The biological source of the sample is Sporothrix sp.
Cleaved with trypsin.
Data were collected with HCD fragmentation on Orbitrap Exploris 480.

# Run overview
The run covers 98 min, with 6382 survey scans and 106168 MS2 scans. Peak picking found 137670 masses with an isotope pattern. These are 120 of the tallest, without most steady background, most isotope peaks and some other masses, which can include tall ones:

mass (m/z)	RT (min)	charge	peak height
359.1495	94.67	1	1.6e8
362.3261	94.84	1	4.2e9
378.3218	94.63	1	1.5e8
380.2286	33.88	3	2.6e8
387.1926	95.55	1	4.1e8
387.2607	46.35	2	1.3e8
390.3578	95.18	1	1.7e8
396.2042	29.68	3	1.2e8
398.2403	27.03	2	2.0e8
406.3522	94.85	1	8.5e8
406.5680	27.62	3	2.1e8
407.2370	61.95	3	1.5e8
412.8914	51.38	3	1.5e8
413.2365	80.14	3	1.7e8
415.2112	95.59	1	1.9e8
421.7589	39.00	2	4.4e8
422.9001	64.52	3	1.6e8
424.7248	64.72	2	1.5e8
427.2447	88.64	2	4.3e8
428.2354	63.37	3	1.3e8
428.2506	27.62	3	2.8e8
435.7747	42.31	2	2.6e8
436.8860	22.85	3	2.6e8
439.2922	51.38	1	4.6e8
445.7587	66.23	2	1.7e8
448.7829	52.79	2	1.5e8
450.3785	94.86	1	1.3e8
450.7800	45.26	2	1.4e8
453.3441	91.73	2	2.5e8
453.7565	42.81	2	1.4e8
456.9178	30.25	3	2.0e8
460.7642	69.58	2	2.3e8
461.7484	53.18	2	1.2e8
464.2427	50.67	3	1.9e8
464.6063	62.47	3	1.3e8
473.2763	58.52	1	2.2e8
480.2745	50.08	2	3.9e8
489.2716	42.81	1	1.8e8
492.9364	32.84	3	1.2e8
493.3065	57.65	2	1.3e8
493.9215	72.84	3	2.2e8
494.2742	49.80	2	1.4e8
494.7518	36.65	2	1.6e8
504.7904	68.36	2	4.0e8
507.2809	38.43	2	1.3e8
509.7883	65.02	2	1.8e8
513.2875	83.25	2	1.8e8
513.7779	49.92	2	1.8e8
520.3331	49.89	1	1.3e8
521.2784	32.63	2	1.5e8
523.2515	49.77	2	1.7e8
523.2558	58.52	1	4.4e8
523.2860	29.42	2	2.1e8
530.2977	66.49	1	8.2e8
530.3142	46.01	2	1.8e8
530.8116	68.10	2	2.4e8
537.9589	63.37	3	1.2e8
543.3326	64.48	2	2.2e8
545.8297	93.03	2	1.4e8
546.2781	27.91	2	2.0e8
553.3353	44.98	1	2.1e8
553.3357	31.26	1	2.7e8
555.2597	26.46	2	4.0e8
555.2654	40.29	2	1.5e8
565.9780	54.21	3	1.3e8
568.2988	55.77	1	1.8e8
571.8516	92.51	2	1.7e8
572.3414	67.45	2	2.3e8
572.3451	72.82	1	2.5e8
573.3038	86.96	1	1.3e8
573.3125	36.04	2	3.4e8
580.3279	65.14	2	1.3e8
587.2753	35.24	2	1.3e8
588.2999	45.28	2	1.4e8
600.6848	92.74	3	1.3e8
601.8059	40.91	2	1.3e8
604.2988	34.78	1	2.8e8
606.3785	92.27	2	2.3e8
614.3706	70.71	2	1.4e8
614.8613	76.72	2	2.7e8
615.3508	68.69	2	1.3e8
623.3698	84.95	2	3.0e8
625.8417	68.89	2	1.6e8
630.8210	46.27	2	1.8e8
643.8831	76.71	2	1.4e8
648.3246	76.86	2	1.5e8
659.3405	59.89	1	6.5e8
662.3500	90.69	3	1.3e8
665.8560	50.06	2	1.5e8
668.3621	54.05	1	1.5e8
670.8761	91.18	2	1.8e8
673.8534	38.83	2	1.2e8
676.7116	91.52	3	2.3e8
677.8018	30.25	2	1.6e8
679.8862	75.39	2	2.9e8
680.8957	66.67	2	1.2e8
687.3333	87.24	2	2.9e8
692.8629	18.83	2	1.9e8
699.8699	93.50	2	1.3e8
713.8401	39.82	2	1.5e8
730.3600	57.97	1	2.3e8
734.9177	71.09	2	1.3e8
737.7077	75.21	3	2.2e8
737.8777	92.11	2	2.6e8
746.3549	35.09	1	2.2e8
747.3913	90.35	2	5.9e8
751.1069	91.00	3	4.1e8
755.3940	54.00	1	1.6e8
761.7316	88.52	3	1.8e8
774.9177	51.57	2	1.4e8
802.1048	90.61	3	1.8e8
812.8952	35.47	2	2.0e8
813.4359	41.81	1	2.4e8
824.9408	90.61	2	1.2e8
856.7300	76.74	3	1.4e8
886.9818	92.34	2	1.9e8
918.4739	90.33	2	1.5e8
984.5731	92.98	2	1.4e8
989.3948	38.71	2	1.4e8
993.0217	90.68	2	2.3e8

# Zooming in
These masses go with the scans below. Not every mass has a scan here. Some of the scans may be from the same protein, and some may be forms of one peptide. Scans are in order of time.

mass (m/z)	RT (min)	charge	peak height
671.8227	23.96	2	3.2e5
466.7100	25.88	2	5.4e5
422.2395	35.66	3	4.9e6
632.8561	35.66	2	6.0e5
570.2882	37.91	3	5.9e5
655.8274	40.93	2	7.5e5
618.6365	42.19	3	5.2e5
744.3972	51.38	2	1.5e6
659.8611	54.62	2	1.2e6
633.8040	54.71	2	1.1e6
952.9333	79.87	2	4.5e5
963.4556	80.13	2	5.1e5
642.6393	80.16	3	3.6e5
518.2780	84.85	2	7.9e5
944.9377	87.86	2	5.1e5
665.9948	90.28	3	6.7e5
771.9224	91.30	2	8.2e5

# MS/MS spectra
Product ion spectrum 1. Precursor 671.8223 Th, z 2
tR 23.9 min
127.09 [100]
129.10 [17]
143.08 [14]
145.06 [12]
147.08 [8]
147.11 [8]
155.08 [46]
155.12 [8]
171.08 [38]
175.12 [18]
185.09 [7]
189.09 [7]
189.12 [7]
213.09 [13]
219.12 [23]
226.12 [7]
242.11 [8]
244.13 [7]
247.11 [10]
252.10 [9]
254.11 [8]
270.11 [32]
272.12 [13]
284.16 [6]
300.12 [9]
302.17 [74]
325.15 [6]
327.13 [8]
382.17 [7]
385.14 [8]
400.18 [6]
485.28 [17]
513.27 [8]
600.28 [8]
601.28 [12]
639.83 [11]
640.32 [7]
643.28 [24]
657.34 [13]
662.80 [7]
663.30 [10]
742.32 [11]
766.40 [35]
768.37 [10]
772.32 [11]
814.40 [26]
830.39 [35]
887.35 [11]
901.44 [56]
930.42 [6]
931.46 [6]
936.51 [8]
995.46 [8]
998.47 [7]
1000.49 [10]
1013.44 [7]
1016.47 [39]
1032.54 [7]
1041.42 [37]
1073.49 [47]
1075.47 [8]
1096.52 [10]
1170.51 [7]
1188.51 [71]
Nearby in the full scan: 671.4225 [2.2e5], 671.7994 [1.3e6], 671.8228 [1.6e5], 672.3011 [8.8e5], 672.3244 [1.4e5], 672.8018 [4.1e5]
Peak labels:
ion	m/z
y1	147.11
y8	768.37
y12	1096.52
b2	247.11
y1-H2O	129.10
y12-CH4SO	1032.54
b3-CH4SO	284.16
a2	219.12
p-NH3++	663.30
Interpretation: M(+15.99)VTGGISSTAAM(+15.99)GK (prob. 60%)

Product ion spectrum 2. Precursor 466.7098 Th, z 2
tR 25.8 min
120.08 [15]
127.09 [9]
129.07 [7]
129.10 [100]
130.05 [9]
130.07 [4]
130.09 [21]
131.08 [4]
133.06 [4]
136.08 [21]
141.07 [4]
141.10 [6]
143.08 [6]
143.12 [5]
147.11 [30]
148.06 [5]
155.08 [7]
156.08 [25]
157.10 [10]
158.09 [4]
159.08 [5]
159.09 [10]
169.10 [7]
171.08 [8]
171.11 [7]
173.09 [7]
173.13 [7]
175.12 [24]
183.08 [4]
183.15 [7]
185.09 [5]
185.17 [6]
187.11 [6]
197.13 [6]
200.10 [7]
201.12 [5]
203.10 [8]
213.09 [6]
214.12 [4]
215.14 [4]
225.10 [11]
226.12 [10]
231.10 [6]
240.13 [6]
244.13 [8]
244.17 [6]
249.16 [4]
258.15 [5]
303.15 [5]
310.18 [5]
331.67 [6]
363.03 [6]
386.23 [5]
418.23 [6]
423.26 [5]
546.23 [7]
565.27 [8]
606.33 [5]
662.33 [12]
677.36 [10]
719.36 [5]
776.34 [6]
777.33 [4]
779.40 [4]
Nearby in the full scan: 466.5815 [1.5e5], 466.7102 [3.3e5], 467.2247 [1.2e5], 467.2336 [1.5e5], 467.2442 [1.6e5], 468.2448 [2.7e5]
Peak labels:
ion	m/z
y1	156.08
y2	303.15
y4	546.23
y6	776.34
b2	157.10
b3	258.15
b7	777.33
b3-H2O	240.13
a2	129.10
imm. F	120.08
Interpretation: GVTEDQFH (prob. 95%)

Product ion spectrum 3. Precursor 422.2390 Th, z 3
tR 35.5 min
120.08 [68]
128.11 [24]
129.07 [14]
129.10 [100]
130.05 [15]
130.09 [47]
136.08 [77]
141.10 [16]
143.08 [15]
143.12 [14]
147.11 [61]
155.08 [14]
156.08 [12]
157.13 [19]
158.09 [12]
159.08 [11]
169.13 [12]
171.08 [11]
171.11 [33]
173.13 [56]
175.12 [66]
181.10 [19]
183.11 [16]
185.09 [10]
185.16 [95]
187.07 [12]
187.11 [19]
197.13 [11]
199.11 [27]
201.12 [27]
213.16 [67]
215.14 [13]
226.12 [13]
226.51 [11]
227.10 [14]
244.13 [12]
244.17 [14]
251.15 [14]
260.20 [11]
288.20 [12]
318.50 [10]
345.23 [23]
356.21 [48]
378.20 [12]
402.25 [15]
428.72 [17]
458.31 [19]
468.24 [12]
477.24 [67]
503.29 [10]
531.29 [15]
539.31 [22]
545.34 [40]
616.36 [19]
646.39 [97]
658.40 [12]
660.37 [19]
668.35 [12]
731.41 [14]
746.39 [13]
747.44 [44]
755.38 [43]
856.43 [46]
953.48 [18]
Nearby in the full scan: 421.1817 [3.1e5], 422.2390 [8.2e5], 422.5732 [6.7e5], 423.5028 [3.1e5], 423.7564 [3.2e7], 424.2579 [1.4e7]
Peak labels:
ion	m/z
y1	175.12
y3	402.25
y4	539.31
y5	668.35
y6	755.38
y6++	378.20
y7	856.43
y7++	428.72
y8	953.48
y8++	477.24
y8+++	318.50
b2	213.16
y1-NH3	158.09
y8-H2O++	468.24
a2	185.16
Interpretation: VLVPTSEHINR (prob. 99%)

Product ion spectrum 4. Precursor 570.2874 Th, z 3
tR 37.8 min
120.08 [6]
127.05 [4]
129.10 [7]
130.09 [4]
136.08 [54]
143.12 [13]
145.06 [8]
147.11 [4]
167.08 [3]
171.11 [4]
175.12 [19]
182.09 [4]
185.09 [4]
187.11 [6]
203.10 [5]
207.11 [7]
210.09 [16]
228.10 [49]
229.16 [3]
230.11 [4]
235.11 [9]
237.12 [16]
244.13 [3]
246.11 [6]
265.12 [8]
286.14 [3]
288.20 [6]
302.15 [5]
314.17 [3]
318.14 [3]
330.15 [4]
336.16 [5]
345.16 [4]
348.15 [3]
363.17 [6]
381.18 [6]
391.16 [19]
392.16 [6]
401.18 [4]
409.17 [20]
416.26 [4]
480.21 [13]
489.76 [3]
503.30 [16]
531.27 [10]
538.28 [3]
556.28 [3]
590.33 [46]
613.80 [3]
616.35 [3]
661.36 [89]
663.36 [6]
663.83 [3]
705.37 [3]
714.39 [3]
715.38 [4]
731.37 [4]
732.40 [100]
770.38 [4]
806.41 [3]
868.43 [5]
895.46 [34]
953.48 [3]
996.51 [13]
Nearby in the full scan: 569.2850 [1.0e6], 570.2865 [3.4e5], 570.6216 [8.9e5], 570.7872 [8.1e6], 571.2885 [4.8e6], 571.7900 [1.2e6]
Peak labels: none
Interpretation: no confident match

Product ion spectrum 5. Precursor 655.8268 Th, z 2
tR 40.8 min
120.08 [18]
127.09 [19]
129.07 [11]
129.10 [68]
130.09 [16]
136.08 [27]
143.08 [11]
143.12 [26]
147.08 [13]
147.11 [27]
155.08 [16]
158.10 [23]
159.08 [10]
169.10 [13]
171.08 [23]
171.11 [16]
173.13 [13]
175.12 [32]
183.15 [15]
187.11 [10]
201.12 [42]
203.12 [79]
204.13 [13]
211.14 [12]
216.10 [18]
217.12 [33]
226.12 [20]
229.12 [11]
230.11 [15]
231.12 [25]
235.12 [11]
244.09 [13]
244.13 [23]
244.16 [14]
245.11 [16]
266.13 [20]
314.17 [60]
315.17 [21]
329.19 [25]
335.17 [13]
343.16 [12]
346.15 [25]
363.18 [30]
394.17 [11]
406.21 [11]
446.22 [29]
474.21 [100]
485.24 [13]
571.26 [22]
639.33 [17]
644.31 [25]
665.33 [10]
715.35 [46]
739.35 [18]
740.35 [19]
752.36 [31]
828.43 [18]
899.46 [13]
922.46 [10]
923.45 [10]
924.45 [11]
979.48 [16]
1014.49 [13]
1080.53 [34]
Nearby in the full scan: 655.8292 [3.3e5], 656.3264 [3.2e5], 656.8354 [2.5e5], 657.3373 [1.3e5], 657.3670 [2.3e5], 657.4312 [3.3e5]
Peak labels:
ion	m/z
y1	147.11
y2	204.13
y3	335.17
y4	406.21
y7	665.33
y8	752.36
y10	922.46
y11	979.48
y12	1080.53
b2	231.12
b5	446.22
y1-H2O	129.10
y1-NH3	130.09
y2-NH3	187.11
b8-H2O	715.35
a2	203.12
int TGG	216.10
int TAA-H2O	226.12
int TAA	244.13
Interpretation: MVTGGISSTAAMGK (prob. 99%)

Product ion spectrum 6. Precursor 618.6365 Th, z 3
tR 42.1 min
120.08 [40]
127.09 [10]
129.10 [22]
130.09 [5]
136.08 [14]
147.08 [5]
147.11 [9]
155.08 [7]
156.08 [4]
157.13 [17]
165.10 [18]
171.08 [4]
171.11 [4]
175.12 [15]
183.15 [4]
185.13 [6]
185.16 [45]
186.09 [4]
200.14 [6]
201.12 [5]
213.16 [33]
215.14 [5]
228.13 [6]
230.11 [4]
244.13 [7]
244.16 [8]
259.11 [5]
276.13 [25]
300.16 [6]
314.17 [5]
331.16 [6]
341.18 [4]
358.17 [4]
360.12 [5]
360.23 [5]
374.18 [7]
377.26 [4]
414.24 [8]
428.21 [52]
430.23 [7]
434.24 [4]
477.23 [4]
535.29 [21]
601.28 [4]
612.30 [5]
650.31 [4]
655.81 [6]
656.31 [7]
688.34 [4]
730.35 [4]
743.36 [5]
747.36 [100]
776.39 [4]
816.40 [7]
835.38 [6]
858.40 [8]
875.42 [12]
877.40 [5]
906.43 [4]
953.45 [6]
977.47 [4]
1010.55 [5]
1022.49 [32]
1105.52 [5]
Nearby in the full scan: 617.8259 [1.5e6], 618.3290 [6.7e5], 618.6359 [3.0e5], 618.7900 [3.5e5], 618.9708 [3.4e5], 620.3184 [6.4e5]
Peak labels:
ion	m/z
y1	175.12
y5	688.34
y6	816.40
y7	953.45
y7++	477.23
y10++	612.30
y11++	655.81
y14++	835.38
b2	185.13
b3	300.16
a2	157.13
y11++ 13C	656.31
Interpretation: ALDMLSAQAHQQQEQR (prob. 90%)

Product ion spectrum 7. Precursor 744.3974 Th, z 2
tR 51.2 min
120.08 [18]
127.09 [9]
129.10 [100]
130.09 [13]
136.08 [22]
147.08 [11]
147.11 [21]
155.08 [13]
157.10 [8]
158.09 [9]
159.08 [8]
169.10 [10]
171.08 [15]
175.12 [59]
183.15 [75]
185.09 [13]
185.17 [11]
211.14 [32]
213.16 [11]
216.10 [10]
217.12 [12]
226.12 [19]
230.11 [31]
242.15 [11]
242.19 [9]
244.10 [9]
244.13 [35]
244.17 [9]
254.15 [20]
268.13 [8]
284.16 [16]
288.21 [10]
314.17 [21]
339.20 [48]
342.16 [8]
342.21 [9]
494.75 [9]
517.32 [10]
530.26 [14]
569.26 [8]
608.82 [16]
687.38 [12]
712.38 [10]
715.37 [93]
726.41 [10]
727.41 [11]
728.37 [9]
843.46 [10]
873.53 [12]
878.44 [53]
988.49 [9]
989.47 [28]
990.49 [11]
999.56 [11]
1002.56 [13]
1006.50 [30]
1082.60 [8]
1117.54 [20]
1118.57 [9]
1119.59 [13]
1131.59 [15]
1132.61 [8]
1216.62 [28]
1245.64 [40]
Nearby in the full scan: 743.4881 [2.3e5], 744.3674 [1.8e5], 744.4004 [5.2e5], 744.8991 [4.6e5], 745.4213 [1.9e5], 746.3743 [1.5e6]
Peak labels:
ion	m/z
y1	147.11
y7	715.37
y8	878.44
y9	1006.50
y10	1119.59
y11	1216.62
y11++	608.82
b2	159.08
y1-H2O	129.10
y1-NH3	130.09
y9-H2O	988.49
y9-NH3	989.47
y9-H2O++	494.75
b3-H2O	254.15
a3	244.17
int PIQ	339.20
int PSNAQA	569.26
imm. Y	136.08
Interpretation: GTLPIQYPSNAQAK (prob. 99%)

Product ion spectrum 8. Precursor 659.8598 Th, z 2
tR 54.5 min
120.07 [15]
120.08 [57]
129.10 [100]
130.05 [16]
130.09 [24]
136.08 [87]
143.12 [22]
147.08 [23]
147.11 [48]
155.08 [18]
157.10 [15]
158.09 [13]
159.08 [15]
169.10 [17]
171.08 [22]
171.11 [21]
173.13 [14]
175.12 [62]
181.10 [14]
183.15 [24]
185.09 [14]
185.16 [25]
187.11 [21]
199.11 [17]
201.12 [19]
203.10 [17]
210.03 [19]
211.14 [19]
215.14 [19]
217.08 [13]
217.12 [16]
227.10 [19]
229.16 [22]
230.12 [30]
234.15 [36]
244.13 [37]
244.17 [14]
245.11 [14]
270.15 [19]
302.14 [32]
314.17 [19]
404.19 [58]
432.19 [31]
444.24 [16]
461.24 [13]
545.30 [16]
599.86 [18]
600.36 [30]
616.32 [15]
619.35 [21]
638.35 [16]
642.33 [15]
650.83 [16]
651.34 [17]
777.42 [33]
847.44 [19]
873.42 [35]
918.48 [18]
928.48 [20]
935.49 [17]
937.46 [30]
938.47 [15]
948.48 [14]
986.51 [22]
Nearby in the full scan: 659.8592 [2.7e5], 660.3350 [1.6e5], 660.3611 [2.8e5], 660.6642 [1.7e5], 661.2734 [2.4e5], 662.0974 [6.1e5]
Peak labels:
ion	m/z
y1	147.11
y2	234.15
b5	616.32
b7	873.42
b8	986.51
y1-H2O	129.10
y1-NH3	130.09
y2-NH3	217.12
imm. F	120.08
Interpretation: (+43.01)-RPFTAEQIVSK (prob. 70%)

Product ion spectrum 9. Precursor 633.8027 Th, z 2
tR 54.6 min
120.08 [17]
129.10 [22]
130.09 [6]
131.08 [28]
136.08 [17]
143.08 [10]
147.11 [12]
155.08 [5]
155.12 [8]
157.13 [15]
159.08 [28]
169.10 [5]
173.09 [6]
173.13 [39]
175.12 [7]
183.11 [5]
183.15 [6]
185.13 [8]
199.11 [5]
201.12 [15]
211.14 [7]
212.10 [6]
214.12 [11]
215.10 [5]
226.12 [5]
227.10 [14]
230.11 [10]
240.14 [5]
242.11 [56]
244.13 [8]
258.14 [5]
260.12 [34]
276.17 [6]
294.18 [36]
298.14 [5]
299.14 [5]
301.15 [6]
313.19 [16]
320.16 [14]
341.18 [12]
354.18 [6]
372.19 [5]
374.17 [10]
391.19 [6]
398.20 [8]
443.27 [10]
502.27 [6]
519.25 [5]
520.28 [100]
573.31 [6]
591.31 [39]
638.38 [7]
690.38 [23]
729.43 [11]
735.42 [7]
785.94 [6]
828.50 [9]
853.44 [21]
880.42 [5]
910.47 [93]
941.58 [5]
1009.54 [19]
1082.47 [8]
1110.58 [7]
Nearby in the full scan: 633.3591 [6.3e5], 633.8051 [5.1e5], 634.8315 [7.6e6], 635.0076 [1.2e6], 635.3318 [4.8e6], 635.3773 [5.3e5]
Peak labels:
ion	m/z
y1	175.12
y2	276.17
y4	519.25
y7	880.42
y9	1082.47
b2	185.13
a2	157.13
imm. F	120.08
Interpretation: ALSDFVDNETR (prob. 90%)

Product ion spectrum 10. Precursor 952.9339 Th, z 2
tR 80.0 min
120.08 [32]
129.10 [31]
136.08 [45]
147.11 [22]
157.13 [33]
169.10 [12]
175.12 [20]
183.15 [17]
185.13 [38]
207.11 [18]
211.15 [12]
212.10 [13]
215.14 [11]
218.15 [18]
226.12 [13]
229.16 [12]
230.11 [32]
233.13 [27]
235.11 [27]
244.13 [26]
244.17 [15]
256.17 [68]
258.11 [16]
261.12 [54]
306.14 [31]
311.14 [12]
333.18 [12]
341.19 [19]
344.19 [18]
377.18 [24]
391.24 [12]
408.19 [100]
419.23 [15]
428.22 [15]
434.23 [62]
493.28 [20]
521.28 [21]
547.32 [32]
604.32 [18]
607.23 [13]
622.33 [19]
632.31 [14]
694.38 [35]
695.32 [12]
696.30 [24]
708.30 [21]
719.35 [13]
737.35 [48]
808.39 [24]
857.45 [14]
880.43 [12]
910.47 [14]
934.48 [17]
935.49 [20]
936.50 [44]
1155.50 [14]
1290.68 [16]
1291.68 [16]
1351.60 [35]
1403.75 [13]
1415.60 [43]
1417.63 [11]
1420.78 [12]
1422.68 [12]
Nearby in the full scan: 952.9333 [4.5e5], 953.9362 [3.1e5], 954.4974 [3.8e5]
Peak labels:
ion	m/z
y1	147.11
y5	696.30
y7	880.43
y9	1155.50
y11	1415.60
y11++	708.30
b2	185.13
b3	256.17
b4	419.23
y1-H2O	129.10
y11-CH4SO	1351.60
a2	157.13
a4	391.24
int AYA	306.14
imm. Y	136.08
Interpretation: AIAYAPYC(+57.02)DAIWM(+15.99)ESK (prob. 99%)

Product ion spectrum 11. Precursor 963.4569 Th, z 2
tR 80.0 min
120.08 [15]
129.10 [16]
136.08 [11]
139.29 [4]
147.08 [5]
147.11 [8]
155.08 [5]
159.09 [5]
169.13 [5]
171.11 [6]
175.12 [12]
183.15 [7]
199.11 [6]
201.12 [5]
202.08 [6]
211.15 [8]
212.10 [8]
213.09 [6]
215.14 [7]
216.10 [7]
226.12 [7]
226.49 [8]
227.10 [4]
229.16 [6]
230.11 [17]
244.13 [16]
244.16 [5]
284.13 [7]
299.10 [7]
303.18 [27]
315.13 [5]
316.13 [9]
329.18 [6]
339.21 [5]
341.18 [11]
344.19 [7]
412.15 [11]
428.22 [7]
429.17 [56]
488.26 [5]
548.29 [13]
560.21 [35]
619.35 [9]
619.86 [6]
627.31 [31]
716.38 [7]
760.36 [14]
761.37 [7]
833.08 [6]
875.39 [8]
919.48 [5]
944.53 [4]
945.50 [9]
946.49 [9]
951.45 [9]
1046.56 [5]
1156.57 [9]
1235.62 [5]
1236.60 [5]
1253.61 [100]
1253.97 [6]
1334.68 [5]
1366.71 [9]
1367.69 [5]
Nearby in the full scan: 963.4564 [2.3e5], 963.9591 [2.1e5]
Peak labels:
ion	m/z
y1	175.12
y2	303.18
y7	760.36
y8	875.39
y11	1156.57
y12	1253.61
y12++	627.31
y13	1366.71
b3	315.13
b4	429.17
b5	560.21
y12-H2O	1235.62
y12-NH3	1236.60
b4-NH3	412.15
int LP-CO	183.15
int SN	202.08
int LP	211.15
int SNN	316.13
Interpretation: (+42.01)-ASNNMLPPAIDAAAEDQR (prob. 99%)

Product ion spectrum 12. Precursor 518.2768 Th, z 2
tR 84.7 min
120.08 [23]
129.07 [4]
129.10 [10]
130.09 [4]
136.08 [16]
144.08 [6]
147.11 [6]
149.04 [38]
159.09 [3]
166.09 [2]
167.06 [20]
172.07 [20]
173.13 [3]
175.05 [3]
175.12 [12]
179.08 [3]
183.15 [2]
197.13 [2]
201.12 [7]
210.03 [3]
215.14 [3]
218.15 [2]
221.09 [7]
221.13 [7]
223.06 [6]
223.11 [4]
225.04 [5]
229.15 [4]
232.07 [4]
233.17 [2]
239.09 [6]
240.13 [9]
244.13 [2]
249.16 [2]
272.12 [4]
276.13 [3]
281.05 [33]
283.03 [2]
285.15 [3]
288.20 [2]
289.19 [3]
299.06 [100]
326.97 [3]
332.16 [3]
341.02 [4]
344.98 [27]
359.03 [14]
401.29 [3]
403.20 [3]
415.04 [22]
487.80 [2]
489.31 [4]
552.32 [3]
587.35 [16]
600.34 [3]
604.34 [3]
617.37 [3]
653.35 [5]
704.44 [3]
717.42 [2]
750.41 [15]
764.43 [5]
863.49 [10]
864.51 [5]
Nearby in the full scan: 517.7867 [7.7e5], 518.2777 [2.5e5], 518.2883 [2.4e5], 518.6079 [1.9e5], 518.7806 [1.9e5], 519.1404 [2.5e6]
Peak labels:
ion	m/z
y1	147.11
y2	218.15
y3	289.19
y6	617.37
y7	764.43
b3	272.12
y1-NH3	130.09
y2-NH3	201.12
y6-NH3	600.34
a2	129.10
a3	244.13
imm. F	120.08
Interpretation: VGDFLSQAAK (prob. 75%)

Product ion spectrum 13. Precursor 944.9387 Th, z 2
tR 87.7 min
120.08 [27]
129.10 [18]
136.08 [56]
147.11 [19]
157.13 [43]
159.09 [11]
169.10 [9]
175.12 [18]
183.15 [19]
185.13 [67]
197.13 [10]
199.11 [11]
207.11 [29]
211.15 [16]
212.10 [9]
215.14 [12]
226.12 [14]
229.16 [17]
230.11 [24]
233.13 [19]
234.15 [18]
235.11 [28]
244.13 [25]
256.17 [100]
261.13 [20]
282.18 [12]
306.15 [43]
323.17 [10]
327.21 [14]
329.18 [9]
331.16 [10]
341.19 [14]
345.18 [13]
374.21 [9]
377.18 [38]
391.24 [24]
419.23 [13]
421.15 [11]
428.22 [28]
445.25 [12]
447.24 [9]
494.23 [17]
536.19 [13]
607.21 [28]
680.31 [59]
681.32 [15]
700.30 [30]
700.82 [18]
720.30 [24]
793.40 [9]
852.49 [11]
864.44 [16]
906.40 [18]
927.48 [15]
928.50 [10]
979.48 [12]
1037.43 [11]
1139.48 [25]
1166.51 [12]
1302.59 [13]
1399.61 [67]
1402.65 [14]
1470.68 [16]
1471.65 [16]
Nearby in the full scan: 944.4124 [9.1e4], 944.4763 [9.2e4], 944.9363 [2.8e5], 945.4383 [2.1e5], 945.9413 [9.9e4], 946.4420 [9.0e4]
Relative to scan 10, this peptide measures about 15.99 Da lighter. The peaks in common include that scan's b2, b3, b4 and y1. Shifted by that mass, divided by the ion's charge: scan 10's y5 to 680.31, y7 to 864.44, y11 to 1399.61, y11++ to 700.30.
Peak labels:
ion	m/z
y1	147.11
y2	234.15
y4	494.23
y5	680.31
y6	793.40
y7	864.44
y9	1139.48
y11	1399.61
y11++	700.30
b2	185.13
b3	256.17
b4	419.23
y1-H2O	129.10
y3-H2O	345.18
a2	157.13
a4	391.24
int AP	169.10
int AY-CO	207.11
int PY-CO	233.13
int AY	235.11
int PY	261.13
int AYA	306.15
int PYC(+57.02)	421.15
int PYC(+57.02)D	536.19
int PYC(+57.02)DAI	720.30
imm. Y	136.08
imm. W	159.09
Interpretation: AIAYAPYC(+57.02)DAIWMESK (prob. 99%)

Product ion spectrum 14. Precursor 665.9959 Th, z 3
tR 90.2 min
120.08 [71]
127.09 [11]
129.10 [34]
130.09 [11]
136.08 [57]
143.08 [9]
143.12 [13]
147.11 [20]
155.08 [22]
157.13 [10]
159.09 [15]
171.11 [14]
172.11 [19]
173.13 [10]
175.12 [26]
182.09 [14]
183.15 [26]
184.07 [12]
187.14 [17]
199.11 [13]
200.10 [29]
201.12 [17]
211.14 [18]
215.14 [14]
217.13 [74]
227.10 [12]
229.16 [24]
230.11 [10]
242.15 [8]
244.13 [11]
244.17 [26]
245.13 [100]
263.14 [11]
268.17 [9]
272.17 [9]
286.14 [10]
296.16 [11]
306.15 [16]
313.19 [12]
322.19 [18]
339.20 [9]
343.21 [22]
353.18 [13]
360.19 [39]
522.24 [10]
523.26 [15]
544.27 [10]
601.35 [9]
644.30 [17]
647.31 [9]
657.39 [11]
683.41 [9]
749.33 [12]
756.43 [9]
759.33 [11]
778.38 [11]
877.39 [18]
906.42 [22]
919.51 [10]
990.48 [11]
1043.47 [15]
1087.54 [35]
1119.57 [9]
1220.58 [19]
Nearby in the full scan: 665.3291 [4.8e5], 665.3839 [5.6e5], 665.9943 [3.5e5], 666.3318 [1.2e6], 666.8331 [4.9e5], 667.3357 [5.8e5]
Peak labels:
ion	m/z
y1	175.12
y3	343.21
y3++	172.11
y6	759.33
y7	906.42
y8	1043.47
y8++	522.24
y14++	778.38
b2	200.10
b3	313.19
b2-H2O	182.09
b3-NH3	296.16
b4-NH3	353.18
int ALG	242.15
int ALH	322.19
imm. F	120.08
imm. W	159.09
Interpretation: QALGAAAADALHFDWDAPR (prob. 90%)

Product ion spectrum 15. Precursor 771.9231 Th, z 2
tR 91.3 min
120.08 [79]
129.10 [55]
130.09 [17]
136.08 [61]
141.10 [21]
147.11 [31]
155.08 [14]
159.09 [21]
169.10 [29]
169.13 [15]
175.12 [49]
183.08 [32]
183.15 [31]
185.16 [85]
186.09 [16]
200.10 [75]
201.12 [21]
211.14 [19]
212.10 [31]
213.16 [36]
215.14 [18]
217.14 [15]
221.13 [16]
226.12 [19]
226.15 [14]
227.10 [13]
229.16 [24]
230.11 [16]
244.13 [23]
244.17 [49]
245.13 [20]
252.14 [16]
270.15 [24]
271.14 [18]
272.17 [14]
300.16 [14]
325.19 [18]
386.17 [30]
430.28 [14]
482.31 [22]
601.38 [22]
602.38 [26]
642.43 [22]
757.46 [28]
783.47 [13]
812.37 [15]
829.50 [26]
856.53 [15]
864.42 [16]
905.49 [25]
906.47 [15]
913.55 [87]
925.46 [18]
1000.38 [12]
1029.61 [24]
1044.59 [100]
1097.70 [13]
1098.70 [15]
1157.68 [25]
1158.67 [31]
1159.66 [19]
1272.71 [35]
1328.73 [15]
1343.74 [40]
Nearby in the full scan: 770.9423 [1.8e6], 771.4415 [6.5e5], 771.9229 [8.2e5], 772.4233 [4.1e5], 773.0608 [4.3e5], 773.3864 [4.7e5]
Peak labels:
ion	m/z
y1	175.12
y4	430.28
y6	642.43
y7	757.46
y8	856.53
y9	913.55
y10	1044.59
y11	1157.68
y12	1272.71
y13	1343.74
b2	200.10
b3	271.14
b4	386.17
b2-NH3	183.08
int ADI	300.16
Interpretation: AQADIMGVDLVAIAR (prob. 99%)

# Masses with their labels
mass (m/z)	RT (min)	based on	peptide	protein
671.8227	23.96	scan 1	M(+15.99)VTGGISSTAAM(+15.99)GK (uncertain)	ICL1, if the peptide is right
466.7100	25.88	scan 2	GVTEDQFH	ICL1
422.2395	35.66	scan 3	VLVPTSEHINR	ICL1
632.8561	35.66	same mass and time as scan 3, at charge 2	VLVPTSEHINR	ICL1
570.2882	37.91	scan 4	not assigned	-
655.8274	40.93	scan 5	MVTGGISSTAAMGK	ICL1
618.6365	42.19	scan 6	ALDMLSAQAHQQQEQR	Ribosome maturation protein SDO1 (A0ABP0BFC8)
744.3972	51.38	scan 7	GTLPIQYPSNAQAK	ICL1
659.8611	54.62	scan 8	(+43.01)-RPFTAEQIVSK (uncertain)	ICL1, if the peptide is right
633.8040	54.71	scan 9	ALSDFVDNETR	Ribosome maturation protein SDO1 (A0ABP0BFC8)
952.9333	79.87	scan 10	AIAYAPYC(+57.02)DAIWM(+15.99)ESK	ICL1
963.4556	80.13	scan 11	(+42.01)-ASNNMLPPAIDAAAEDQR	ICL1
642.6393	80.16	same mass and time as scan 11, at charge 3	(+42.01)-ASNNMLPPAIDAAAEDQR	ICL1
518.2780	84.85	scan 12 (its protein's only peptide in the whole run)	VGDFLSQAAK (uncertain)	Uncharacterized protein (A0ABP0ALV7), if the peptide is right (rests on one peptide)
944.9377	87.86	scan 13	AIAYAPYC(+57.02)DAIWMESK	ICL1
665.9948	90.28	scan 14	QALGAAAADALHFDWDAPR	a variant or close relative of ICL1
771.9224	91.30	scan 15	AQADIMGVDLVAIAR	ICL1

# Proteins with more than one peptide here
- Scans 2, 3, 5, 7, 10, 11, 13, 14 and 15: 8 peptides of Isocitrate lyase (ICL1, A0ABP0BR28, Sporothrix eucalyptigena) or of its close relatives. Scans 1 and 8 may belong here too.
- Scans 6 and 9: 2 peptides of Ribosome maturation protein SDO1 (SEUCBS140593_003502, A0ABP0BFC8, Sporothrix eucalyptigena). These scans cover residues 138-153 and 309-319 of its 335 residues.